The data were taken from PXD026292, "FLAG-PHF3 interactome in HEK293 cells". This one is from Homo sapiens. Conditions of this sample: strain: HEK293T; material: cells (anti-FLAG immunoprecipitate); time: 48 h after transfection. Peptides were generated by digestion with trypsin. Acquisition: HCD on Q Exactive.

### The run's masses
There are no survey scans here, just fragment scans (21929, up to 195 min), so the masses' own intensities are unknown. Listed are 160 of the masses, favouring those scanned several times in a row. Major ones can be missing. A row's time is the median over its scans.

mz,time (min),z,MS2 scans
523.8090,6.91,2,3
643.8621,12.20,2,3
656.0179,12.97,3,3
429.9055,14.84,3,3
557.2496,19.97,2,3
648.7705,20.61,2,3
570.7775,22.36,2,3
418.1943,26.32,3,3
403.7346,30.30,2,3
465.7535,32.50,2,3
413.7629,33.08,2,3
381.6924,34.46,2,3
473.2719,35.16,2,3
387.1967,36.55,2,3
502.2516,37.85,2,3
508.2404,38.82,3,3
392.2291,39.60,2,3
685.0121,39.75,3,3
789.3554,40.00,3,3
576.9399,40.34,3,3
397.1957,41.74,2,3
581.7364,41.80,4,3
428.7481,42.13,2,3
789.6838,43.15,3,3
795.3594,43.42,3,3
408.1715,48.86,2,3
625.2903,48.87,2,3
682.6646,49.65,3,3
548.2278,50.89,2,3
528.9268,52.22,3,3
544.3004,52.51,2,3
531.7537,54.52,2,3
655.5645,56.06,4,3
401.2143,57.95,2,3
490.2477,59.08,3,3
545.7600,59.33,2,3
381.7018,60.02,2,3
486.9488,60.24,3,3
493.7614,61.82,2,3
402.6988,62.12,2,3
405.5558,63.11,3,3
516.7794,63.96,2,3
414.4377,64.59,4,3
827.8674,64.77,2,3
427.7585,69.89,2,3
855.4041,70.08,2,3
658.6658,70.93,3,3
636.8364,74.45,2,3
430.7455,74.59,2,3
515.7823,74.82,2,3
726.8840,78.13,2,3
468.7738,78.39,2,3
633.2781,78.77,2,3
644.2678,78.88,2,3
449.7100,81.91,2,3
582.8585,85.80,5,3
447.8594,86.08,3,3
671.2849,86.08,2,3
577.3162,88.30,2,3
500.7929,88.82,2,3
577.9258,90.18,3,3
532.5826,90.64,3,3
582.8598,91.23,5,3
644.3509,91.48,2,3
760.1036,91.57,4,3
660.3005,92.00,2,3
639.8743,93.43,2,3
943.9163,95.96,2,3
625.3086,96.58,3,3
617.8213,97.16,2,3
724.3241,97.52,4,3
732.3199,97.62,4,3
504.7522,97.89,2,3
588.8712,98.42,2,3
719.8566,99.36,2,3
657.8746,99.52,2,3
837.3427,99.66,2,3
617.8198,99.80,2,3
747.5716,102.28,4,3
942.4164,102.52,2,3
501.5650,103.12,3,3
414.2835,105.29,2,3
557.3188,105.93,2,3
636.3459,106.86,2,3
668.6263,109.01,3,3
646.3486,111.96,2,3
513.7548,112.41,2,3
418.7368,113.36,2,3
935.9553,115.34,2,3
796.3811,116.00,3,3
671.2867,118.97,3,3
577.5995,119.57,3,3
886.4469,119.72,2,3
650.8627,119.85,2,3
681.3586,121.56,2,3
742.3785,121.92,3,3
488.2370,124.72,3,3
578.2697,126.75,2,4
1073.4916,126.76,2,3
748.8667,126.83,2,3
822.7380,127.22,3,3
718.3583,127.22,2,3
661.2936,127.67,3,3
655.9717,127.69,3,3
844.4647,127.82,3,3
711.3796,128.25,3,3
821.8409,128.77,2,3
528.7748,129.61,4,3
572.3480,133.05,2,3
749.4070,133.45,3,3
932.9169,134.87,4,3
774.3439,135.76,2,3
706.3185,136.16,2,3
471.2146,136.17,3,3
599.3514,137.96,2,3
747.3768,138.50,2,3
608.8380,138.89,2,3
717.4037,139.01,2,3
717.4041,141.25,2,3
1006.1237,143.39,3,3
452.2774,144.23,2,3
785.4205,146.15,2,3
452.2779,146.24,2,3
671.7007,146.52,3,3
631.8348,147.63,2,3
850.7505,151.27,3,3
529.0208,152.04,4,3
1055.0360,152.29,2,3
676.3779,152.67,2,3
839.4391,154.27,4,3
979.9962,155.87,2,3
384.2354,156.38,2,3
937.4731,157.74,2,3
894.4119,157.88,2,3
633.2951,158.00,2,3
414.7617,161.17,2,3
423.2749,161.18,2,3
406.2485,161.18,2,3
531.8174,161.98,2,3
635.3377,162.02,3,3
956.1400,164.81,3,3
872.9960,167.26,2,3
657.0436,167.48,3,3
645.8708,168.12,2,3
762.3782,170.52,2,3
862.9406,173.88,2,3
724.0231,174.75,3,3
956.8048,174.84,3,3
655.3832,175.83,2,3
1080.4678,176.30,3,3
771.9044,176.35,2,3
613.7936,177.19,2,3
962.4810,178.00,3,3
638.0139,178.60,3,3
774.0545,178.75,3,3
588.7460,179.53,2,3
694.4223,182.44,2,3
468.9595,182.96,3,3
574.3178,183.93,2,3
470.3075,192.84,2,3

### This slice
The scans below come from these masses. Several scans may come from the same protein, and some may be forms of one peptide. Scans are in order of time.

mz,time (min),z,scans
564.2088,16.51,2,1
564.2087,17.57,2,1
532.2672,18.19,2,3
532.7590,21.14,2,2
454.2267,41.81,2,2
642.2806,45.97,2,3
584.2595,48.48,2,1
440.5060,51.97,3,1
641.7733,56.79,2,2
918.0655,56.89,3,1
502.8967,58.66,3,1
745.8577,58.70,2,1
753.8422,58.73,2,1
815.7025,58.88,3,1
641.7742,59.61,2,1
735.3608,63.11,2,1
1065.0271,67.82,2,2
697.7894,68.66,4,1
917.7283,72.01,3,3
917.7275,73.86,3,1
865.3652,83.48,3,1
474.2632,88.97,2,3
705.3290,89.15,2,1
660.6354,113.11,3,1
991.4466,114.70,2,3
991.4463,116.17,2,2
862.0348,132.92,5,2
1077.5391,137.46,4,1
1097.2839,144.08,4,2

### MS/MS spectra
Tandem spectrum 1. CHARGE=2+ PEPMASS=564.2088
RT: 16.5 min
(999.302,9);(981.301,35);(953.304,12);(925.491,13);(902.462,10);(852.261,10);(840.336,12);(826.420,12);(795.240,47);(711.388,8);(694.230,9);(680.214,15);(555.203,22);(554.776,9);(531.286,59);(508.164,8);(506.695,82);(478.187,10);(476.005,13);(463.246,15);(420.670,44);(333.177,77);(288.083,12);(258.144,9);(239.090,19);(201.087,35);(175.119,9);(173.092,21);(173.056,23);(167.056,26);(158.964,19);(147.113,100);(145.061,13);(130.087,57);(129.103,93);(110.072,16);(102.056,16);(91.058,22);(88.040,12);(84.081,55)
Peak assignments: 147.113 is y1 | 333.177 is y3 | 840.336 is y7 | 420.670 is y7^2 | 478.187 is y8^2 | 506.695 is y9^2 | 173.056 is b2 | 288.083 is b3 | 680.214 is b6 | 795.240 is b7 | 852.261 is b8 | 981.301 is b9 | 129.103 is y1-18 | 130.087 is y1-17 | 258.144 is y2-18 | 88.040 is a1 | 145.061 is a2 | 953.304 is a9 | 555.203 is prec-18^2 | 508.164 is DSC[Methylthio]R internal | 84.081 is imm. K-17 | 102.056 is imm. E
Peptide: DGDSC[Methylthio]RN[Deamidated]GEK
Assignment confidence: 0.98
Protein: PHD finger protein 3 (PHF3, Q92576)

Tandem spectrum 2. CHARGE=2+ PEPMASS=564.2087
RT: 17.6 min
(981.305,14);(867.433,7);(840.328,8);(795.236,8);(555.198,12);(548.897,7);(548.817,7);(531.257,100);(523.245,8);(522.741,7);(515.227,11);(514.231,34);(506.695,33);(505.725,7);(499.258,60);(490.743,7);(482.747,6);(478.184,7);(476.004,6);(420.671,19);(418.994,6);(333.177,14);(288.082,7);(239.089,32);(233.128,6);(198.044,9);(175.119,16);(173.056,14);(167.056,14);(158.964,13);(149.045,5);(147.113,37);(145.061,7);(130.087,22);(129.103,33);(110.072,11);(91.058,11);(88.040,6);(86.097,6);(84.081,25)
Same precursor as scan 1. Shared peaks include that scan's b7, b9, y1, y3, y7, y7^2, y8^2 and y9^2.
Peak assignments: 147.113 is y1 | 333.177 is y3 | 840.328 is y7 | 420.671 is y7^2 | 478.184 is y8^2 | 506.695 is y9^2 | 173.056 is b2 | 288.082 is b3 | 795.236 is b7 | 981.305 is b9 | 129.103 is y1-18 | 130.087 is y1-17 | 88.040 is a1 | 145.061 is a2 | 555.198 is prec-18^2 | 84.081 is imm. K-17
Peptide: DGDSC[Methylthio]RN[Deamidated]GEK
Assignment confidence: 0.99
Protein: PHD finger protein 3 (PHF3, Q92576)

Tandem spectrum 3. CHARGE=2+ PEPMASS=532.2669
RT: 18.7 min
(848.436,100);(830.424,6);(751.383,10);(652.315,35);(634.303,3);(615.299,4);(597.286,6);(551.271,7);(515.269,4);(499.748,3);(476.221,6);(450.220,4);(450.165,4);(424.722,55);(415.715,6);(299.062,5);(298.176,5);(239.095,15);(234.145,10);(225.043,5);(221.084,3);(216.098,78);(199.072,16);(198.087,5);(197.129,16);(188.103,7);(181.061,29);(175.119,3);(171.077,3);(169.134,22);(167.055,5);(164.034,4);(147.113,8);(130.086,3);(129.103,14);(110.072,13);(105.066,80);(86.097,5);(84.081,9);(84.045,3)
Peak assignments: 147.113 is y1 | 234.145 is y2 | 450.220 is y4 | 551.271 is y5 | 652.315 is y6 | 751.383 is y7 | 848.436 is y8 | 424.722 is y8^2 | 216.098 is b2 | 129.103 is y1-18 | 130.086 is y1-17 | 634.303 is y6-18 | 830.424 is y8-18 | 415.715 is y8-18^2 | 198.087 is b2-18 | 199.072 is b2-17 | 597.286 is b6-17 | 188.103 is a2 | 169.134 is PV-28 internal | 197.129 is PV internal | 298.176 is PVT internal | 615.299 is PVTTSE internal | 84.045 is imm. E-18 | 84.081 is imm. K-17
Peptide: SQPVTTSESK
Assignment confidence: 0.99
Protein: PHD finger protein 3 (PHF3, Q92576)

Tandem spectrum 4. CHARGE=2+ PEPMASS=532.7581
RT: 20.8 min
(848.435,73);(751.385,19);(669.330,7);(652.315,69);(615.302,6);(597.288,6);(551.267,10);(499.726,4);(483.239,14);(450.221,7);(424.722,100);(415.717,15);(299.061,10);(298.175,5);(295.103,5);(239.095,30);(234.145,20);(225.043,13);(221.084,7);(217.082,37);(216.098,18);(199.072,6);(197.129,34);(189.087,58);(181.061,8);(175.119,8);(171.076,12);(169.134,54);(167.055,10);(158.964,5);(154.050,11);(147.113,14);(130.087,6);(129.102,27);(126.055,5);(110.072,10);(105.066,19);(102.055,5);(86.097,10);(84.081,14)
Against scan 3, the neutral mass is about 0.98 Da heavier. The peaks in common include scan 3's y1, y2, y4, y5, y6, y7, y8 and y8^2. Moved by the same mass: scan 3's b2 to 217.082.
Peak assignments: 147.113 is y1 | 234.145 is y2 | 450.221 is y4 | 551.267 is y5 | 652.315 is y6 | 751.385 is y7 | 848.435 is y8 | 424.722 is y8^2 | 217.082 is b2 | 615.302 is b6 | 129.102 is y1-18 | 130.087 is y1-17 | 415.717 is y8-18^2 | 199.072 is b2-18 | 597.288 is b6-18 | 189.087 is a2 | 169.134 is PV-28 internal | 197.129 is PV internal | 298.175 is PVT internal | 84.081 is imm. K-17 | 102.055 is imm. E
Peptide: SQ[Deamidated]PVTTSESK
Assignment confidence: 0.98
Protein: PHD finger protein 3 (PHF3, Q92576)

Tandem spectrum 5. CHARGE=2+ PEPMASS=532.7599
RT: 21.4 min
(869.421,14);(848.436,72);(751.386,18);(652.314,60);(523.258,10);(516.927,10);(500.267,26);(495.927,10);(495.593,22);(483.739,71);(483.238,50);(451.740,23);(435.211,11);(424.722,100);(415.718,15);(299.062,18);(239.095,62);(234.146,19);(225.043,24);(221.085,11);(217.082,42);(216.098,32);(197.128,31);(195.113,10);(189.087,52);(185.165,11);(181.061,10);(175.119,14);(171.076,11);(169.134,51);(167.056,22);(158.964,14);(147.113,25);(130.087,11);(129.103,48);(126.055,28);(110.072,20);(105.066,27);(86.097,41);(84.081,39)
Same precursor as scan 4. Recurring here: scan 4's b2, y1, y2, y6, y7, y8 and y8^2.
Peak assignments: 147.113 is y1 | 234.146 is y2 | 652.314 is y6 | 751.386 is y7 | 848.436 is y8 | 424.722 is y8^2 | 217.082 is b2 | 129.103 is y1-18 | 130.087 is y1-17 | 415.718 is y8-18^2 | 189.087 is a2 | 84.081 is imm. K-17
Peptide: SQ[Deamidated]PVTTSESK
Assignment confidence: 0.98
Protein: PHD finger protein 3 (PHF3, Q92576)

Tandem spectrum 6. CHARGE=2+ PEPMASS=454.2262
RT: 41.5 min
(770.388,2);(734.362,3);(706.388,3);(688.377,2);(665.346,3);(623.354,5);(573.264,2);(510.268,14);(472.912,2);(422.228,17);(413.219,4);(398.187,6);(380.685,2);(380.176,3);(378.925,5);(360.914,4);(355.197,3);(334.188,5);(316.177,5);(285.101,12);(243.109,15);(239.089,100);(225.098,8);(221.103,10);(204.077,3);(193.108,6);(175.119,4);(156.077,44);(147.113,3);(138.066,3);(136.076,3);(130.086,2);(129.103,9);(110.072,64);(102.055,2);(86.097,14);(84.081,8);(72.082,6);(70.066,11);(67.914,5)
Peak assignments: 156.077 is y1 | 243.109 is y2 | 413.219 is y4 | 510.268 is y5 | 623.354 is y6 | 770.388 is y7 | 285.101 is b2 | 398.187 is b3 | 665.346 is b6 | 138.066 is y1-18 | 225.098 is y2-18 | 706.388 is y7-64 | 221.103 is b2-64 | 334.188 is b3-64 | 380.176 is b3-18 | 688.377 is b7-64 | 734.362 is b7-18 | 422.228 is prec-64^2 | 355.197 is PGLS internal | 70.066 is imm. P | 86.097 is imm. L/I | 110.072 is imm. H
Peptide: HM[Oxidation]LPGLSH
Assignment confidence: 0.99
Protein: PHD finger protein 3 (PHF3, Q92576)

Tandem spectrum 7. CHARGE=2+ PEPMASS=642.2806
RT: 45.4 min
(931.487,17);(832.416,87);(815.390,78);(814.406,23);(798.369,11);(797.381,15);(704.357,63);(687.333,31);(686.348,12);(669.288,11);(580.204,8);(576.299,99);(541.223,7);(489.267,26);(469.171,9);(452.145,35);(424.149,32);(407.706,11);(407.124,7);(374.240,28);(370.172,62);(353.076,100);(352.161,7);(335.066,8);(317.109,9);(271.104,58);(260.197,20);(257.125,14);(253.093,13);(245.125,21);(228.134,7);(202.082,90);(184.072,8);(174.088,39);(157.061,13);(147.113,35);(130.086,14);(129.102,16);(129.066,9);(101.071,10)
Peak assignments: 147.113 is y1 | 260.197 is y2 | 374.240 is y3 | 489.267 is y4 | 576.299 is y5 | 704.357 is y6 | 832.416 is y7 | 931.487 is y8 | 202.082 is b2 | 353.076 is b3 | 452.145 is b4 | 580.204 is b5 | 129.102 is y1-18 | 130.086 is y1-17 | 686.348 is y6-18 | 687.333 is y6-17 | 814.406 is y7-18 | 815.390 is y7-17 | 407.706 is y7-18^2 | 184.072 is b2-18 | 335.066 is b3-18 | 174.088 is a2 | 424.149 is a4 | 228.134 is VQ internal | 257.125 is QQ internal | 317.109 is SDN internal | 101.071 is imm. Q
Peptide: NSC[Trioxidation]VQQSDNLK
Assignment confidence: 0.90
Protein: PHD finger protein 3 (PHF3, Q92576)

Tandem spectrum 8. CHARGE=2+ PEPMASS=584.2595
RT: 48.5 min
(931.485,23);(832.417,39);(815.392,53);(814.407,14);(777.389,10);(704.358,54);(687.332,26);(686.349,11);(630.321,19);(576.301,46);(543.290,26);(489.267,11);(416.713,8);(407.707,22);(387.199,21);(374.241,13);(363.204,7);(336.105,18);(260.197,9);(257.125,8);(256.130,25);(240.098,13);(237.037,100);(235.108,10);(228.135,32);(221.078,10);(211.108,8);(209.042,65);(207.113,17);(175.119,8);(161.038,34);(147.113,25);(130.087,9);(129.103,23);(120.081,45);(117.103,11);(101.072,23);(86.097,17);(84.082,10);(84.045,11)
Compared with scan 7, this peptide measures about 116.04 Da lighter. The peaks in common include scan 7's y1, y2, y3, y4, y5, y6, y7 and y8. Moved by the same mass: that scan's b3 to 237.037 (b2 here), b4 to 336.105 (b3 here).
Peak assignments: 147.113 is y1 | 260.197 is y2 | 374.241 is y3 | 489.267 is y4 | 576.301 is y5 | 704.358 is y6 | 832.417 is y7 | 416.713 is y7^2 | 931.485 is y8 | 237.037 is b2 | 336.105 is b3 | 129.103 is y1-18 | 130.087 is y1-17 | 686.349 is y6-18 | 687.332 is y6-17 | 814.407 is y7-18 | 815.392 is y7-17 | 407.707 is y7-18^2 | 209.042 is a2 | 228.135 is VQ internal | 257.125 is QQ internal | 84.045 is imm. Q-17 | 84.082 is imm. K-17 | 86.097 is imm. L/I | 101.072 is imm. Q
Peptide: SC[Methylthio]VQQSDNLK
Assignment confidence: 0.99
Protein: PHD finger protein 3 (PHF3, Q92576)

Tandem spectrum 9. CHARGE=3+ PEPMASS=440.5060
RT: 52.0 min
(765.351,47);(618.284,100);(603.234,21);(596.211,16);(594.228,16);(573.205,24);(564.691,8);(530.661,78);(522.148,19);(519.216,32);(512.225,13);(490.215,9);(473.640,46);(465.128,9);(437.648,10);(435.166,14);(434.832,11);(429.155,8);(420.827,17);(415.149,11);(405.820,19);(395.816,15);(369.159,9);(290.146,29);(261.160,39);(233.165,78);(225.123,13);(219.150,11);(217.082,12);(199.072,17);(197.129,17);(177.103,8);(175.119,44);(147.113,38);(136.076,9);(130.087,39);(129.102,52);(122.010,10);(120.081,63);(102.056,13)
Peak assignments: 147.113 is y1 | 603.234 is y10^2 | 129.102 is y1-18 | 130.087 is y1-17 | 594.228 is y10-18^2 | 434.832 is prec-17^3 | 435.166 is prec-17^3 13C
Peptide: NSC[Methylthio]VQQSDNLK with a calcium ion in place of two protons (+37.947 Da); the site is not settled
Assignment confidence: 0.40
Other candidates: something unlisted 0.60
Protein: PHD finger protein 3 (PHF3, Q92576), if the peptide is right

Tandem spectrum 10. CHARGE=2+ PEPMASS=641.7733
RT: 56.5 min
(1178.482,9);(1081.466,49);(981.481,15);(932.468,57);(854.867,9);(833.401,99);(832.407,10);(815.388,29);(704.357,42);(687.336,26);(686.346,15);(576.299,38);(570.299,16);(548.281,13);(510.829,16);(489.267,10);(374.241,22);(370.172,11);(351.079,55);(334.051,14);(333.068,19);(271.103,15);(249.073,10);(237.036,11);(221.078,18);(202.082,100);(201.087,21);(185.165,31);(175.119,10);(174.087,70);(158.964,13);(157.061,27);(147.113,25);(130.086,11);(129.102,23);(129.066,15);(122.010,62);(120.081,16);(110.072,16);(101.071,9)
Relative to scan 7, this peptide measures about 1.01 Da lighter. Shared peaks include that scan's b2, y1, y3, y4, y5 and y6.
Peak assignments: 147.113 is y1 | 374.241 is y3 | 489.267 is y4 | 576.299 is y5 | 704.357 is y6 | 833.401 is y7 | 932.468 is y8 | 1081.466 is y9 | 202.082 is b2 | 351.079 is b3 | 129.102 is y1-18 | 130.086 is y1-17 | 686.346 is y6-18 | 687.336 is y6-17 | 815.388 is y7-18 | 333.068 is b3-18 | 334.051 is b3-17 | 174.087 is a2 | 221.078 is C[Methylthio]V-28 internal | 237.036 is SC[Methylthio] internal | 249.073 is C[Methylthio]V internal | 101.071 is imm. Q
Peptide: NSC[Methylthio]VQ[Deamidated]QSDNLK
Assignment confidence: 0.99
Protein: PHD finger protein 3 (PHF3, Q92576)

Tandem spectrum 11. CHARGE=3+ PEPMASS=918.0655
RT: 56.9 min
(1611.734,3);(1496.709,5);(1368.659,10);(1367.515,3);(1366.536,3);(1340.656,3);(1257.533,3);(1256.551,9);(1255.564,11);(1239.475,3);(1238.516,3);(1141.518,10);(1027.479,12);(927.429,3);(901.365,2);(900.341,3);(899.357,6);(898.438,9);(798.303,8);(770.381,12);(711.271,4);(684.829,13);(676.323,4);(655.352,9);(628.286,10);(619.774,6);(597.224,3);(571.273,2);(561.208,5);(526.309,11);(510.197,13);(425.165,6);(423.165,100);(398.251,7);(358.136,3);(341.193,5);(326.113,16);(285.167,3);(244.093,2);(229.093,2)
Peak assignments: 326.113 is y2 | 423.165 is y3 | 510.197 is y4 | 597.224 is y5 | 711.271 is y6 | 798.303 is y7 | 899.357 is y8 | 285.167 is b2 | 398.251 is b3 | 526.309 is b4 | 655.352 is b5 | 770.381 is b6 | 898.438 is b7 | 1027.479 is b8 | 1141.518 is b9 | 1255.564 is b10 | 628.286 is b10^2 | 1368.659 is b11 | 684.829 is b11^2 | 1496.709 is b12 | 1611.734 is b13 | 927.429 is b15^2 | 1366.536 is y12-18 | 1367.515 is y12-17 | 619.774 is b10-17^2 | 1340.656 is a11 | 229.093 is NN internal | 244.093 is DQ internal | 358.136 is ENN internal
Peptide: RQLQEDQENNLQDNQTSNSSPC[Trioxidation]R
Assignment confidence: 0.85
Other candidates: something unlisted 0.15
Protein: PHD finger protein 3 (PHF3, Q92576)

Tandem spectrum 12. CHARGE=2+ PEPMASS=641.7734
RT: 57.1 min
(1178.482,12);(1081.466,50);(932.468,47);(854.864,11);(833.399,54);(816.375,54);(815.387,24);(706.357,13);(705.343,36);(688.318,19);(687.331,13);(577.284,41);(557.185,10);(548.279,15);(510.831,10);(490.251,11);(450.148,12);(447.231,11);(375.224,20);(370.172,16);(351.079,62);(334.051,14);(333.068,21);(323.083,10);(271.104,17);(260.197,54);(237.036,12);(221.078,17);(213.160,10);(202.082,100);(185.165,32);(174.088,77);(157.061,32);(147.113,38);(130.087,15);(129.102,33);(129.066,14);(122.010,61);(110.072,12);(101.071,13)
Same precursor as scan 10. A modification may sit on another residue here, which would move the fragments between the two sites. The peaks in common include scan 10's b2, b3, y1, y7, y8 and y9.
Peak assignments: 147.113 is y1 | 260.197 is y2 | 375.224 is y3 | 490.251 is y4 | 577.284 is y5 | 705.343 is y6 | 833.399 is y7 | 932.468 is y8 | 1081.466 is y9 | 202.082 is b2 | 351.079 is b3 | 450.148 is b4 | 129.102 is y1-18 | 130.087 is y1-17 | 687.331 is y6-18 | 688.318 is y6-17 | 815.387 is y7-18 | 816.375 is y7-17 | 333.068 is b3-18 | 334.051 is b3-17 | 174.088 is a2 | 323.083 is a3 | 237.036 is SC[Methylthio] internal | 101.071 is imm. Q
Peptide: NSC[Methylthio]VQQSDN[Deamidated]LK
Assignment confidence: 0.99
Protein: PHD finger protein 3 (PHF3, Q92576)

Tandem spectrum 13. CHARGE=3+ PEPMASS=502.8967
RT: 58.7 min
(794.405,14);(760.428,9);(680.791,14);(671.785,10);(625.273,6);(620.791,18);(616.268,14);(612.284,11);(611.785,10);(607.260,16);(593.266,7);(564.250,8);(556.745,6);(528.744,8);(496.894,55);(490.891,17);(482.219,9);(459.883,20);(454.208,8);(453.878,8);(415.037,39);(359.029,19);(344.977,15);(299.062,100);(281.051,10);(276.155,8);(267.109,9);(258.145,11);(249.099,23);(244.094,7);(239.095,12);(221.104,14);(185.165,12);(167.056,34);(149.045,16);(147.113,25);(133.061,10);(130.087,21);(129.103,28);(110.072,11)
Peak assignments: 147.113 is y1 | 276.155 is y2 | 564.250 is y9^2 | 620.791 is y10^2 | 459.883 is y11^3 | 267.109 is b2 | 616.268 is b10^2 | 680.791 is b11^2 | 129.103 is y1-18 | 130.087 is y1-17 | 258.145 is y2-18 | 611.785 is y10-18^2 | 612.284 is y10-17^2 | 249.099 is b2-18 | 607.260 is b10-18^2 | 671.785 is b11-18^2 | 496.894 is prec-18^3 | 110.072 is imm. H
Peptide: EHLTEQINVEEK with a calcium ion in place of two protons (+37.947 Da); the site is not settled
Assignment confidence: 0.40
Other candidates: something unlisted 0.60
Protein: PHD finger protein 3 (PHF3, Q92576), if the peptide is right

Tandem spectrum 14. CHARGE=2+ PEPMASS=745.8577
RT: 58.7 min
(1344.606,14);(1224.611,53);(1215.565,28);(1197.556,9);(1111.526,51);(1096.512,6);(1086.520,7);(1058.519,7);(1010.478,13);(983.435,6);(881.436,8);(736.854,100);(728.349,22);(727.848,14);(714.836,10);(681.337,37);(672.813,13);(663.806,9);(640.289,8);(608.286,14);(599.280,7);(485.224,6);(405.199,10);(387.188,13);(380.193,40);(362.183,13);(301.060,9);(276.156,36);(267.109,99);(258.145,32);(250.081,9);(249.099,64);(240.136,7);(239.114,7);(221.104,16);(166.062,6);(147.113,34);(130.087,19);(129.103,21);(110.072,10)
Peak assignments: nothing assigned
Peptide: no peptide assigned

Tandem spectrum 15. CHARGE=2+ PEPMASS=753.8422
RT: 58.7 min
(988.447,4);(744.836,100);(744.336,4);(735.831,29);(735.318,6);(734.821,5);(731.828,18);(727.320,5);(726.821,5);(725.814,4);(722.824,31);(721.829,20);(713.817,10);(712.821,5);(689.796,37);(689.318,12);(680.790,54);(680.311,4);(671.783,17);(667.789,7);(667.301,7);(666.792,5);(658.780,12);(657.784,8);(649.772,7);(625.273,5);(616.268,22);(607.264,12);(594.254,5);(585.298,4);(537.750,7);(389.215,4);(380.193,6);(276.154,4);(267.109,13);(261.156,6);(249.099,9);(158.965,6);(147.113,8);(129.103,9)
Peak assignments: 147.113 is y1 | 276.154 is y2 | 689.318 is y11^2 | 267.109 is b2 | 380.193 is b3 | 616.268 is b10^2 | 680.790 is b11^2 | 129.103 is y1-18 | 680.311 is y11-18^2 | 249.099 is b2-18 | 607.264 is b10-18^2 | 671.783 is b11-18^2 | 744.836 is prec-18^2
Peptide: EHLTEQINVEEK with a calcium ion in place of two protons (+37.947 Da) (unlocalised)
Assignment confidence: 0.30
Other candidates: something unlisted 0.70
Protein: PHD finger protein 3 (PHF3, Q92576), if the peptide is right

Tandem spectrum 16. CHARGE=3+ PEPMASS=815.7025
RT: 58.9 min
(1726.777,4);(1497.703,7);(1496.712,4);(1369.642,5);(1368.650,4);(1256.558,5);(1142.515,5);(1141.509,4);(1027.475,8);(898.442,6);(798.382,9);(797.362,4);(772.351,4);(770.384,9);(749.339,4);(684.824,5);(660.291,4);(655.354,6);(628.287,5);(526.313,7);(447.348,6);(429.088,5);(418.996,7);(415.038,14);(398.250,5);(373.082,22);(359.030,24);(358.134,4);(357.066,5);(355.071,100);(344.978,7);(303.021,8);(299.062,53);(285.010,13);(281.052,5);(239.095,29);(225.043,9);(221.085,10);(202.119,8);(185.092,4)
Relative to scan 11, the neutral mass is about 307.09 Da lighter. The peaks in common include that scan's b6, b7, b8, b9, b10^2, b11, b11^2 and b12.
Peak assignments: 398.250 is b3 | 526.313 is b4 | 655.354 is b5 | 770.384 is b6 | 898.442 is b7 | 1027.475 is b8 | 1141.509 is b9 | 628.287 is b10^2 | 1368.650 is b11 | 684.824 is b11^2 | 1496.712 is b12 | 185.092 is y2-18 | 797.362 is b13-18^2 | 1142.515 is b9 13C | 1369.642 is b11 13C
Peptide: RQLQEDQENNLQDNQTSNSSP
Assignment confidence: 0.99
Protein: PHD finger protein 3 (PHF3, Q92576)

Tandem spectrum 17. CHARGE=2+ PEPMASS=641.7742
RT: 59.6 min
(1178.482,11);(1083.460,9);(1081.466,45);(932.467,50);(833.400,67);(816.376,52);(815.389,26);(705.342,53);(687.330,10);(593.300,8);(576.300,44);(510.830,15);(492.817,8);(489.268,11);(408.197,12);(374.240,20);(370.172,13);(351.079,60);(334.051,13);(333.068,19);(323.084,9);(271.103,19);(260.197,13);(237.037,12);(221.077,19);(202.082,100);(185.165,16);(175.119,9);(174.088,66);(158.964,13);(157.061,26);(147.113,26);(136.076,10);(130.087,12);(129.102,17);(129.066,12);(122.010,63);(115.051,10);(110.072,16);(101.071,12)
Same precursor as scan 12, but 2 min later. A modification may sit on another residue here, which would move the fragments between the two sites. The peaks in common include scan 12's b2, b3, y1, y2, y6, y7, y8 and y9.
Peak assignments: 147.113 is y1 | 260.197 is y2 | 374.240 is y3 | 489.268 is y4 | 576.300 is y5 | 705.342 is y6 | 833.400 is y7 | 932.467 is y8 | 1081.466 is y9 | 202.082 is b2 | 351.079 is b3 | 129.102 is y1-18 | 130.087 is y1-17 | 687.330 is y6-18 | 815.389 is y7-18 | 816.376 is y7-17 | 408.197 is y7-18^2 | 333.068 is b3-18 | 334.051 is b3-17 | 174.088 is a2 | 323.084 is a3 | 237.037 is SC[Methylthio] internal | 101.071 is imm. Q
Peptide: NSC[Methylthio]VQQ[Deamidated]SDNLK
Assignment confidence: 0.98
Protein: PHD finger protein 3 (PHF3, Q92576)

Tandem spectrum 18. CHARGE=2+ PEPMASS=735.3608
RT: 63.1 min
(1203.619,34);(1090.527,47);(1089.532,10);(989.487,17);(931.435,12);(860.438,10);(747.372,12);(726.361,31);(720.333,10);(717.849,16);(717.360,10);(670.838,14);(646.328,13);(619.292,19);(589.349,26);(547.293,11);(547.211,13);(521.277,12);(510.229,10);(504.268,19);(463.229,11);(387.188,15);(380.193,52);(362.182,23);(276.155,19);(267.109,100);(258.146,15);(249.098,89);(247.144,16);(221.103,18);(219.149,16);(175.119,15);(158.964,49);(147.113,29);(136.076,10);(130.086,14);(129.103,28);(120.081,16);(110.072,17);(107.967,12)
Peak assignments: 147.113 is y1 | 276.155 is y2 | 504.268 is y4 | 619.292 is y5 | 860.438 is y7 | 989.487 is y8 | 1090.527 is y9 | 1203.619 is y10 | 670.838 is y11^2 | 267.109 is b2 | 380.193 is b3 | 129.103 is y1-18 | 130.086 is y1-17 | 258.146 is y2-18 | 387.188 is y3-18 | 249.098 is b2-18 | 362.182 is b3-18 | 463.229 is b4-18 | 720.333 is b6-18 | 726.361 is prec-18^2 | 110.072 is imm. H
Peptide: EHLTEQIN[Deamidated]VEEK
Assignment confidence: 0.99
Protein: PHD finger protein 3 (PHF3, Q92576)

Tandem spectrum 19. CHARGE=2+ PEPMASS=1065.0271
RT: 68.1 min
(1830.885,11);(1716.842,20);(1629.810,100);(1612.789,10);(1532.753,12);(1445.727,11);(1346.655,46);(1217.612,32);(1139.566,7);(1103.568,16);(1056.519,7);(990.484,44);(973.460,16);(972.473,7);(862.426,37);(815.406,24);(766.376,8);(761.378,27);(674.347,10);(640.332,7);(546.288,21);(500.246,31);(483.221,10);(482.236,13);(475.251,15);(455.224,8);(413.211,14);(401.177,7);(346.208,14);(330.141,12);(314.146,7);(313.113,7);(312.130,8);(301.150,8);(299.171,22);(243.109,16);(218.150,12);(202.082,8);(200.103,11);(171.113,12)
Peak assignments: 218.150 is y2 | 346.208 is y3 | 475.251 is y4 | 546.288 is y5 | 674.347 is y6 | 761.378 is y7 | 862.426 is y8 | 990.484 is y9 | 1103.568 is y10 | 1217.612 is y11 | 1346.655 is y12 | 1445.727 is y13 | 1532.753 is y14 | 1629.810 is y15 | 815.406 is y15^2 | 1716.842 is y16 | 1830.885 is y17 | 171.113 is b2 | 299.171 is b3 | 413.211 is b4 | 500.246 is b5 | 1139.566 is b11 | 972.473 is y9-18 | 973.460 is y9-17 | 1612.789 is y15-17 | 482.236 is b5-18 | 483.221 is b5-17 | 766.376 is b8-17 | 1056.519 is prec-17^2 | 200.103 is AQ internal | 202.082 is NS internal | 243.109 is QN internal | 312.130 is QNS-18 internal | 314.146 is AQN internal | 330.141 is QNS internal | 401.177 is AQNS internal | 640.332 is PSVENI internal
Peptide: VAQNSPSVENIQTSQAEQAK
Assignment confidence: 0.99
Protein: PHD finger protein 3 (PHF3, Q92576)

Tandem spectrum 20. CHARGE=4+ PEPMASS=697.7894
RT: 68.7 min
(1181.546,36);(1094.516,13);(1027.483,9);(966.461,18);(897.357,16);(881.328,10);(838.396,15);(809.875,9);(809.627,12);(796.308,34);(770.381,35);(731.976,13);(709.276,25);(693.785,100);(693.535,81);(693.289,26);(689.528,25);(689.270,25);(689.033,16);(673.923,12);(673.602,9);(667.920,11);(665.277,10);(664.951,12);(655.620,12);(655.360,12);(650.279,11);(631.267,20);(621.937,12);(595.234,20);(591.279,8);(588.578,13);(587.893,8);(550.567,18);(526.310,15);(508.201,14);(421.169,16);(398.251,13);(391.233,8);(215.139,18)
Compared with scan 11, the neutral mass is about 35.95 Da heavier. The peaks in common include scan 11's b3, b4, b6 and b8.
Peak assignments: 421.169 is y3 | 508.201 is y4 | 595.234 is y5 | 709.276 is y6 | 796.308 is y7 | 897.357 is y8 | 881.328 is y15^2 | 398.251 is b3 | 526.310 is b4 | 770.381 is b6 | 1027.483 is b8 | 693.289 is prec-18^4 | 693.535 is prec-17^4 | 693.785 is prec-17^4 13C
Peptide: RQLQEDQENNLQDNQTSNSSPC[Methylthio]R plus a calcium ion in place of two protons (+37.947 Da), site not determined
Assignment confidence: 0.90
Protein: PHD finger protein 3 (PHF3, Q92576)

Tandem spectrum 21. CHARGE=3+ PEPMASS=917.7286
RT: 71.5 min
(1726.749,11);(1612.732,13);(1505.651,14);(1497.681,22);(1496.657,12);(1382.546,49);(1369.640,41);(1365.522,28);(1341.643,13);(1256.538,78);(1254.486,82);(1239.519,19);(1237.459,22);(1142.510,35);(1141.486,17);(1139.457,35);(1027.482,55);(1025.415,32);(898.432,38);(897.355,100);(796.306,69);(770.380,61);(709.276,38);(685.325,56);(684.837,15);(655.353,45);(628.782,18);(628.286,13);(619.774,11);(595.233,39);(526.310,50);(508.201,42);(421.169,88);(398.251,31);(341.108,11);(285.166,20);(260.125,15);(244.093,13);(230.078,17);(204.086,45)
Against scan 11, the neutral mass is about 1.01 Da lighter. Recurring here: scan 11's b2, b3, b4, b5, b6, b7 and b8.
Peak assignments: 421.169 is y3 | 508.201 is y4 | 595.233 is y5 | 709.276 is y6 | 796.306 is y7 | 897.355 is y8 | 1025.415 is y9 | 1139.457 is y10 | 1254.486 is y11 | 1382.546 is y12 | 285.166 is b2 | 398.251 is b3 | 526.310 is b4 | 655.353 is b5 | 770.380 is b6 | 898.432 is b7 | 1027.482 is b8 | 1142.510 is b9 | 628.782 is b10^2 | 1369.640 is b11 | 685.325 is b11^2 | 1497.681 is b12 | 1612.732 is b13 | 1726.749 is b14 | 1237.459 is y11-17 | 1365.522 is y12-17 | 1239.519 is b10-17 | 619.774 is b10-18^2 | 1341.643 is a11 | 230.078 is N[Deamidated]N internal | 244.093 is DQ internal
Peptide: RQLQEDQEN[Deamidated]NLQDNQTSNSSPC[Methylthio]R
Assignment confidence: 0.98
Protein: PHD finger protein 3 (PHF3, Q92576)

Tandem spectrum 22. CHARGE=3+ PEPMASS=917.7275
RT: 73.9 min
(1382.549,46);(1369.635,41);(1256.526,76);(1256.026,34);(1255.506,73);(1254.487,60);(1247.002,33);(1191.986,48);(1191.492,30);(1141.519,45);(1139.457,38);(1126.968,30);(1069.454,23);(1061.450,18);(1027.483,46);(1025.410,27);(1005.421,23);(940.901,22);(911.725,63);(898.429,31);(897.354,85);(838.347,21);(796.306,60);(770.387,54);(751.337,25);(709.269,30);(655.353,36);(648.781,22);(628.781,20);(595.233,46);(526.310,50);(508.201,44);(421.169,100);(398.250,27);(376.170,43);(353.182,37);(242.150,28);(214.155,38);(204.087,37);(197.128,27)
Same precursor as scan 21, but 2 min later. A modification may sit on another residue here, which would move the fragments between the two sites. Recurring here: that scan's y5, y6, y7, y8, y9, y10, y11 and y12.
Peak assignments: 421.169 is y3 | 508.201 is y4 | 595.233 is y5 | 709.269 is y6 | 796.306 is y7 | 897.354 is y8 | 1025.410 is y9 | 1139.457 is y10 | 1254.487 is y11 | 1382.549 is y12 | 398.250 is b3 | 526.310 is b4 | 655.353 is b5 | 770.387 is b6 | 898.429 is b7 | 1027.483 is b8 | 1141.519 is b9 | 628.781 is b10^2 | 1369.635 is b11 | 911.725 is prec-18^3 | 214.155 is QL-28 internal | 242.150 is QL internal
Peptide: RQLQEDQENN[Deamidated]LQDNQTSNSSPC[Methylthio]R
Assignment confidence: 0.95
Other candidates: RQLQEDQEN[Deamidated]NLQDNQTSNSSPC[Methylthio]R 0.05
The fragments leave the site open.
Protein: PHD finger protein 3 (PHF3, Q92576)

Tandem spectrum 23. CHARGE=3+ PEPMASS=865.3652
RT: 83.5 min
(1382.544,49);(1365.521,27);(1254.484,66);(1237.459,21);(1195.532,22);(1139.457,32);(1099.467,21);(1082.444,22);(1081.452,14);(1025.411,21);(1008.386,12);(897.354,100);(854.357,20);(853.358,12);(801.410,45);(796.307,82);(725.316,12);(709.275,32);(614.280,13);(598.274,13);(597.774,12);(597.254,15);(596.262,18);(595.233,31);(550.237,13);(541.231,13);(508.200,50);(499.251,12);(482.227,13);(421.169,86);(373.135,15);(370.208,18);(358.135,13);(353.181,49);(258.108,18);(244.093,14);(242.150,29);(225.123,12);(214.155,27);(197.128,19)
Against scan 22, the neutral mass is about 157.09 Da lighter. Recurring here: that scan's y5, y6, y7, y8, y9, y10, y11 and y12.
Peak assignments: 421.169 is y3 | 508.200 is y4 | 595.233 is y5 | 709.275 is y6 | 796.307 is y7 | 897.354 is y8 | 1025.411 is y9 | 1139.457 is y10 | 1254.484 is y11 | 1382.544 is y12 | 242.150 is b2 | 370.208 is b3 | 499.251 is b4 | 614.280 is b5 | 1099.467 is b9 | 1008.386 is y9-17 | 1237.459 is y11-17 | 1365.521 is y12-17 | 225.123 is b2-17 | 353.181 is b3-17 | 482.227 is b4-17 | 596.262 is b5-18 | 597.254 is b5-17 | 725.316 is b6-17 | 854.357 is b7-17 | 1081.452 is b9-18 | 1082.444 is b9-17 | 1195.532 is b10-17 | 214.155 is a2 | 244.093 is DQ internal | 258.108 is QE internal | 358.135 is ENN internal | 373.135 is QED internal
Peptide: QLQEDQENNLQDNQTSNSSPC[Methylthio]R
Assignment confidence: 0.99
Protein: PHD finger protein 3 (PHF3, Q92576)

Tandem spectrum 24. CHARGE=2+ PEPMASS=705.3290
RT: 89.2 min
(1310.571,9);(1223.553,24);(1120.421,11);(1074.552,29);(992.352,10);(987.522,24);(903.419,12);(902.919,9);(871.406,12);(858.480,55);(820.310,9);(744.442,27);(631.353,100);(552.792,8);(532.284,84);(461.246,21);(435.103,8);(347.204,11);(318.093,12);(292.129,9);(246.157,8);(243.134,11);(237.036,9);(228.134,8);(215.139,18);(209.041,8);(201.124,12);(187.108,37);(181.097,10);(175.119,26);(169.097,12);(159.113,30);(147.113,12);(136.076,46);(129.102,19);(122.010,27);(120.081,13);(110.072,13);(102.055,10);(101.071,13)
Peak assignments: 175.119 is y1 | 246.157 is y2 | 347.204 is y3 | 461.246 is y4 | 532.284 is y5 | 631.353 is y6 | 744.442 is y7 | 858.480 is y8 | 987.522 is y9 | 1074.552 is y10 | 1223.553 is y11 | 187.108 is b2 | 169.097 is b2-18 | 318.093 is b3-18 | 159.113 is a2 | 209.041 is SC[Methylthio]-28 internal | 228.134 is NL internal | 237.036 is SC[Methylthio] internal | 102.055 is imm. E
Peptide: VSC[Methylthio]SENLVANTAR
Assignment confidence: 0.99
Protein: PHD finger protein 3 (PHF3, Q92576)

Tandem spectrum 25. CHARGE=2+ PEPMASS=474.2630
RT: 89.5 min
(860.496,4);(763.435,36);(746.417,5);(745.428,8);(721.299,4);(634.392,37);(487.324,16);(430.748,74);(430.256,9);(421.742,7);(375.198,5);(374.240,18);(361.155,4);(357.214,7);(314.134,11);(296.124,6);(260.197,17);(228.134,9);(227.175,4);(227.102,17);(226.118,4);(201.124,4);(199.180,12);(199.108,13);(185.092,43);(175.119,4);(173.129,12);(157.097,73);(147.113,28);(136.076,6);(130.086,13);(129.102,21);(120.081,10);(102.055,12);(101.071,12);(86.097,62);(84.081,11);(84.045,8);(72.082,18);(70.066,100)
Peak assignments: 147.113 is y1 | 260.197 is y2 | 374.240 is y3 | 487.324 is y4 | 634.392 is y5 | 763.435 is y6 | 430.748 is y7^2 | 185.092 is b2 | 314.134 is b3 | 129.102 is y1-18 | 130.086 is y1-17 | 357.214 is y3-17 | 296.124 is b3-18 | 157.097 is a2 | 199.108 is PQ[Deamidated]-28 internal | 227.102 is PQ[Deamidated] internal | 228.134 is IN internal | 70.066 is imm. P | 84.081 is imm. K-17 | 86.097 is imm. L/I | 120.081 is imm. F
Peptide: SPQ[Deamidated]FINLK
Assignment confidence: 0.99
Protein: PHD finger protein 3 (PHF3, Q92576)

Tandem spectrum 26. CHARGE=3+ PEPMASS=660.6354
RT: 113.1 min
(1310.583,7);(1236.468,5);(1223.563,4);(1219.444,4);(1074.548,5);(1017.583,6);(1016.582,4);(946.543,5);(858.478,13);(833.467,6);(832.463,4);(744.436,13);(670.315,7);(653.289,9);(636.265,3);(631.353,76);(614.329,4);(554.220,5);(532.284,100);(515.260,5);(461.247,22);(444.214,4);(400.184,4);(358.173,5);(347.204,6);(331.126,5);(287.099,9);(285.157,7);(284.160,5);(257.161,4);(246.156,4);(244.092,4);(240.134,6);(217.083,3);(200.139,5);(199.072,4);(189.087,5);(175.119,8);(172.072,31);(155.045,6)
Compared with scan 24, the neutral mass is about 570.24 Da heavier. The peaks in common include that scan's y3, y4, y5, y6, y7, y8, y10 and y11.
Peak assignments: 175.119 is y1 | 246.156 is y2 | 347.204 is y3 | 461.247 is y4 | 532.284 is y5 | 631.353 is y6 | 744.436 is y7 | 858.478 is y8 | 1074.548 is y10 | 1223.563 is y11 | 1310.583 is y12 | 172.072 is b2 | 285.157 is b3 | 400.184 is b4 | 670.315 is b7 | 1236.468 is b12 | 515.260 is y5-17 | 614.329 is y6-17 | 155.045 is b2-17 | 554.220 is b6-17 | 653.289 is b7-17 | 1219.444 is b12-17 | 257.161 is a3 | 189.087 is SE-28 internal | 199.072 is SE-18 internal | 217.083 is SE internal | 244.092 is EN internal | 287.099 is DGN internal | 331.126 is SEN internal | 358.173 is GNVS internal
Peptide: GNIDGNVSC[Methylthio]SENLVANTAR
Assignment confidence: 0.99
Protein: PHD finger protein 3 (PHF3, Q92576)

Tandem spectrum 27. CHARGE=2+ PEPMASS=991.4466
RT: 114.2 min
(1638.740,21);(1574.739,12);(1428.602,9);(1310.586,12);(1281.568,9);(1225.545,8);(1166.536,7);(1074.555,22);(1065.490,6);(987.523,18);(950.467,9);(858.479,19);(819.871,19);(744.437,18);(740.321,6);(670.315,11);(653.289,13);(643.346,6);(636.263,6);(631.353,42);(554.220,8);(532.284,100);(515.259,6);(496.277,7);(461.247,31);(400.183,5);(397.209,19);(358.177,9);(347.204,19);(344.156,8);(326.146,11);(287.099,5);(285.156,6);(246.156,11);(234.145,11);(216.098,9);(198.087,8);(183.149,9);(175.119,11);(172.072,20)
Compared with scan 26, the neutral mass is about 1.99 Da heavier. Recurring here: that scan's y2, y3, y4, y5, y6, y7, y8 and y10. Shifted by that mass: scan 26's y11 to 1225.545.
Peak assignments: 175.119 is y1 | 246.156 is y2 | 347.204 is y3 | 461.247 is y4 | 532.284 is y5 | 631.353 is y6 | 744.437 is y7 | 858.479 is y8 | 987.523 is y9 | 1074.555 is y10 | 1225.545 is y11 | 172.072 is b2 | 285.156 is b3 | 400.183 is b4 | 670.315 is b7 | 515.259 is y5-17 | 554.220 is b6-17 | 653.289 is b7-17 | 740.321 is b8-17 | 198.087 is NT-18 internal | 216.098 is NT internal | 287.099 is DGN internal
Peptide: GNIDGNVSC[Trioxidation]SENLVANTAR
Assignment confidence: 0.90
Protein: PHD finger protein 3 (PHF3, Q92576)

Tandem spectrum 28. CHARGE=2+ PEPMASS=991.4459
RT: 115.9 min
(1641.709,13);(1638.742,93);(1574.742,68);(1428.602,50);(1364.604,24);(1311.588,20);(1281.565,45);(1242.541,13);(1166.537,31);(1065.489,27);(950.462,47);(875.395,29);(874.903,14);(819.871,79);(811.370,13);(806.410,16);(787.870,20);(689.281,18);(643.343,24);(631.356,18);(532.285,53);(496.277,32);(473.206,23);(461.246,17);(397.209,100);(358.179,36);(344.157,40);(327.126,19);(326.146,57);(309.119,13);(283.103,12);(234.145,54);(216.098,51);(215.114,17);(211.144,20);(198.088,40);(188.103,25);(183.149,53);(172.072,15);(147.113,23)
Peak assignments: 461.246 is y4 | 532.285 is y5 | 631.356 is y6 | 172.072 is b2
Peptide: GNIDGNVSC[Trioxidation]SENLVANTAR
Assignment confidence: 0.35
Other candidates: something unlisted 0.65
Protein: PHD finger protein 3 (PHF3, Q92576), if the peptide is right

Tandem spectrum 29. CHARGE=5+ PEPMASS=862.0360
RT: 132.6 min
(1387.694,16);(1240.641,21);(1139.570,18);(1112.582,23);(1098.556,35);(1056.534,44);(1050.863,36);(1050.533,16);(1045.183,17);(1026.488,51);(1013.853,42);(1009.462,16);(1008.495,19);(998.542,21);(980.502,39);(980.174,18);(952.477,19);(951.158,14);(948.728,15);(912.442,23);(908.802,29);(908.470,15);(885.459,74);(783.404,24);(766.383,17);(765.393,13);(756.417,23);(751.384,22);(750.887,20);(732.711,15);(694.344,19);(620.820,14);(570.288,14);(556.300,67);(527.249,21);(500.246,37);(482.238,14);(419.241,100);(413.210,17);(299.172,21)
Relative to scan 19, the neutral mass is about 2177.10 Da heavier. Shared peaks include that scan's b3, b5 and b11.
Peak assignments: 419.241 is y3 | 556.300 is y4 | 756.417 is y6 | 885.459 is y7 | 998.542 is y8 | 1112.582 is y9 | 1240.641 is y10 | 620.820 is y10^2 | 694.344 is y11^2 | 750.887 is y12^2 | 1098.556 is y18^2 | 732.711 is y18^3 | 908.470 is y23^3 | 951.158 is y24^3 | 1013.853 is y26^3 | 1056.534 is y27^3 | 299.172 is b3 | 500.246 is b5 | 783.404 is b8 | 912.442 is b9 | 1026.488 is b10 | 1139.570 is b11 | 482.238 is b5-18 | 765.393 is b8-18 | 1009.462 is b10-17 | 527.249 is PSVEN internal | 751.384 is y12^2 13C | 908.802 is y23^3 13C
Peptide: VAQNSPSVENIQTSQAEQAKPLQEDILM[Oxidation]QNIETVHPFR
Assignment confidence: 0.99
Protein: PHD finger protein 3 (PHF3, Q92576)

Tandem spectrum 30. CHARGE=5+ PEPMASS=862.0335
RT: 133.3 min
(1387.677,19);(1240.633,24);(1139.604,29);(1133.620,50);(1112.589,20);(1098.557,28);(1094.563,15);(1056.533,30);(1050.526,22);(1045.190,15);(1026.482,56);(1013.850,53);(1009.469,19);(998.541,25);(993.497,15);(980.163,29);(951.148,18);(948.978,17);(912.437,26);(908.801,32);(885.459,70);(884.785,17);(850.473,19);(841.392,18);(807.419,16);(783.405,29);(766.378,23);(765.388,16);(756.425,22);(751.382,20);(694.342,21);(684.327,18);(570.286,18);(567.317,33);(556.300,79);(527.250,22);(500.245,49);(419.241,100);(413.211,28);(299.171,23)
Same precursor as scan 29. Shared peaks include scan 29's y8, y9, y10, y11^2, y18^2, y24^3, y26^3 and y27^3.
Peak assignments: 419.241 is y3 | 556.300 is y4 | 756.425 is y6 | 885.459 is y7 | 998.541 is y8 | 1112.589 is y9 | 1240.633 is y10 | 1387.677 is y11 | 694.342 is y11^2 | 807.419 is y13^2 | 993.497 is y16^2 | 1098.557 is y18^2 | 884.785 is y22^3 | 951.148 is y24^3 | 980.163 is y25^3 | 1013.850 is y26^3 | 1056.533 is y27^3 | 299.171 is b3 | 413.211 is b4 | 500.245 is b5 | 684.327 is b7 | 783.405 is b8 | 912.437 is b9 | 1026.482 is b10 | 1094.563 is y9-18 | 765.388 is b8-18 | 766.378 is b8-17 | 1009.469 is b10-17
Peptide: VAQNSPSVENIQTSQAEQAKPLQEDILM[Oxidation]QNIETVHPFR
Assignment confidence: 0.99
Protein: PHD finger protein 3 (PHF3, Q92576)

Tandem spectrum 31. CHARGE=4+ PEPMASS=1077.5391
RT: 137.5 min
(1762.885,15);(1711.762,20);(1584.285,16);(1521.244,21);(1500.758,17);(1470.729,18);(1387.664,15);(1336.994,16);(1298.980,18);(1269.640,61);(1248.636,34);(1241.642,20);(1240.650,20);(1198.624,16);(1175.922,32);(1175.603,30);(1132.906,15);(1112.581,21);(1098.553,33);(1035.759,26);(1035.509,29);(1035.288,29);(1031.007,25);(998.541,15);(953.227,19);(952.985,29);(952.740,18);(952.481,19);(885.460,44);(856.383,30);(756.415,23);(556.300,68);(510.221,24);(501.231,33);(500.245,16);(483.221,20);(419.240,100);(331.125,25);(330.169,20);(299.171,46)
Peak assignments: 419.240 is y3 | 556.300 is y4 | 756.415 is y6 | 885.460 is y7 | 998.541 is y8 | 1112.581 is y9 | 1240.650 is y10 | 1387.664 is y11 | 1500.758 is y12 | 1098.553 is y18^2 | 1584.285 is y27^2 | 1269.640 is y33^3 | 299.171 is b3 | 500.245 is b5 | 483.221 is b5-17
Peptide: VAQNSPSVENIQTSQAEQAKPLQEDILM[Oxidation]QNIETVHPFR at M+1
Assignment confidence: 0.30
Other candidates: VAQNSPSVEN[Deamidated]IQTSQAEQAKPLQEDILM[Oxidation]QNIETVHPFR 0.25; VAQN[Deamidated]SPSVENIQTSQAEQAKPLQEDILM[Oxidation]QNIETVHPFR 0.15; something unlisted 0.30
Protein: PHD finger protein 3 (PHF3, Q92576), if the peptide is right

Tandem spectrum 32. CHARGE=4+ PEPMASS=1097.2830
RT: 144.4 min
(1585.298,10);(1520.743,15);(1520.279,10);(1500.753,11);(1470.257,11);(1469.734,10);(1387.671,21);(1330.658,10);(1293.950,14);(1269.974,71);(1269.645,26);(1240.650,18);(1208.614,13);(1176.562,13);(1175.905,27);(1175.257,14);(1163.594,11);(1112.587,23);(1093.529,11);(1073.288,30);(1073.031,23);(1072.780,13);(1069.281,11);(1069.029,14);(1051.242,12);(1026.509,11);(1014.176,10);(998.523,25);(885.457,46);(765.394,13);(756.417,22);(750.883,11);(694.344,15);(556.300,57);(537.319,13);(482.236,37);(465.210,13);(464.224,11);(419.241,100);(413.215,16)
Compared with scan 29, this peptide measures about 79.96 Da heavier. Recurring here: scan 29's y3, y4, y6, y7, y9, y10, y11^2 and y12^2.
Peak assignments: 419.241 is y3 | 556.300 is y4 | 756.417 is y6 | 885.457 is y7 | 1112.587 is y9 | 1240.650 is y10 | 1387.671 is y11 | 694.344 is y11^2 | 1500.753 is y12 | 750.883 is y12^2 | 1469.734 is y25^2 | 1520.279 is y26^2 | 1175.257 is y30^3 | 1269.645 is y33^3 | 413.215 is b4 | 482.236 is b5-98 | 765.394 is b8-98 | 1072.780 is prec-98^4 | 1073.031 is prec-98^4 13C | 1073.288 is prec-98^4 13C2 | 1269.974 is y33^3 13C
Peptide: VAQNS[Phospho]PSVENIQTSQAEQAKPLQEDILM[Oxidation]QNIETVHPFR
Assignment confidence: 0.70
Other candidates: VAQNSPS[Phospho]VENIQTSQAEQAKPLQEDILM[Oxidation]QNIETVHPFR 0.05; something unlisted 0.25
The fragments leave the site open.
Protein: PHD finger protein 3 (PHF3, Q92576), if the peptide is right

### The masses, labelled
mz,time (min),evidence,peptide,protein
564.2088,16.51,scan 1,DGDSC[Methylthio]RN[Deamidated]GEK,PHF3
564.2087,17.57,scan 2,DGDSC[Methylthio]RN[Deamidated]GEK,PHF3
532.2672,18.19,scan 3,SQPVTTSESK,PHF3
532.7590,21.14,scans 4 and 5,SQ[Deamidated]PVTTSESK,PHF3
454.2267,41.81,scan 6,HM[Oxidation]LPGLSH,PHF3
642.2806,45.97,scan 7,NSC[Trioxidation]VQQSDNLK,PHF3
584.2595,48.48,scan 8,SC[Methylthio]VQQSDNLK,PHF3
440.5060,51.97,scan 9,NSC[Methylthio]VQQSDNLK with a calcium ion in place of two protons (+37.947 Da); the site is not settled (only a guess),"PHF3, if the peptide is right"
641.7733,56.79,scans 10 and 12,NSC[Methylthio]VQQSDN[Deamidated]LK,PHF3
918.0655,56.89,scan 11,RQLQEDQENNLQDNQTSNSSPC[Trioxidation]R,PHF3
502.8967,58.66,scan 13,"EHLTEQINVEEK, carrying a calcium ion in place of two protons (+37.947 Da) at an undetermined site (only a guess)","PHF3, if the peptide is right"
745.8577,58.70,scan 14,no label,-
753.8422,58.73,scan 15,"EHLTEQINVEEK, carrying a calcium ion in place of two protons (+37.947 Da) at an undetermined site (only a guess)","PHF3, if the peptide is right"
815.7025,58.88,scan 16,RQLQEDQENNLQDNQTSNSSP,PHF3
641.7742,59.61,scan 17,NSC[Methylthio]VQQ[Deamidated]SDNLK,PHF3
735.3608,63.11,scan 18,EHLTEQIN[Deamidated]VEEK,PHF3
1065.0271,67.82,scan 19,VAQNSPSVENIQTSQAEQAK,PHF3
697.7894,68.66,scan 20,"RQLQEDQENNLQDNQTSNSSPC[Methylthio]R, carrying a calcium ion in place of two protons (+37.947 Da) at an undetermined site",PHF3
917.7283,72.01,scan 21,RQLQEDQEN[Deamidated]NLQDNQTSNSSPC[Methylthio]R,PHF3
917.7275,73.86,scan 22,RQLQEDQENN[Deamidated]LQDNQTSNSSPC[Methylthio]R (site uncertain),PHF3
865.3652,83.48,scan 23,QLQEDQENNLQDNQTSNSSPC[Methylthio]R,PHF3
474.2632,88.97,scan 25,SPQ[Deamidated]FINLK,PHF3
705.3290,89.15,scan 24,VSC[Methylthio]SENLVANTAR,PHF3
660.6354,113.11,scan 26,GNIDGNVSC[Methylthio]SENLVANTAR,PHF3
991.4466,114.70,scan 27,GNIDGNVSC[Trioxidation]SENLVANTAR,PHF3
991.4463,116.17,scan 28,GNIDGNVSC[Trioxidation]SENLVANTAR (only a guess),"PHF3, if the peptide is right"
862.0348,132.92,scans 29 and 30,VAQNSPSVENIQTSQAEQAKPLQEDILM[Oxidation]QNIETVHPFR,PHF3
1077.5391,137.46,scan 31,VAQNSPSVENIQTSQAEQAKPLQEDILM[Oxidation]QNIETVHPFR at M+1 (only a guess),"PHF3, if the peptide is right"
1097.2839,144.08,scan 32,VAQNS[Phospho]PSVENIQTSQAEQAKPLQEDILM[Oxidation]QNIETVHPFR (uncertain),"PHF3, if the peptide is right"

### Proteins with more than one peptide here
- Scans 1, 2, 3, 4, 5, 6, 7, 8, 10, 11, 12, 16, 17, 18, 19, 20, 21, 22, 23, 24, 25, 26, 27, 29 and 30: 14 peptides of PHD finger protein 3 (PHF3, Q92576). These scans cover residues 1595-1617, 1623-1649, 1659-1686, 1689-1700 and 1707-1755 of its 2039 residues. Scans 9, 13, 15, 28, 31 and 32 may belong here too.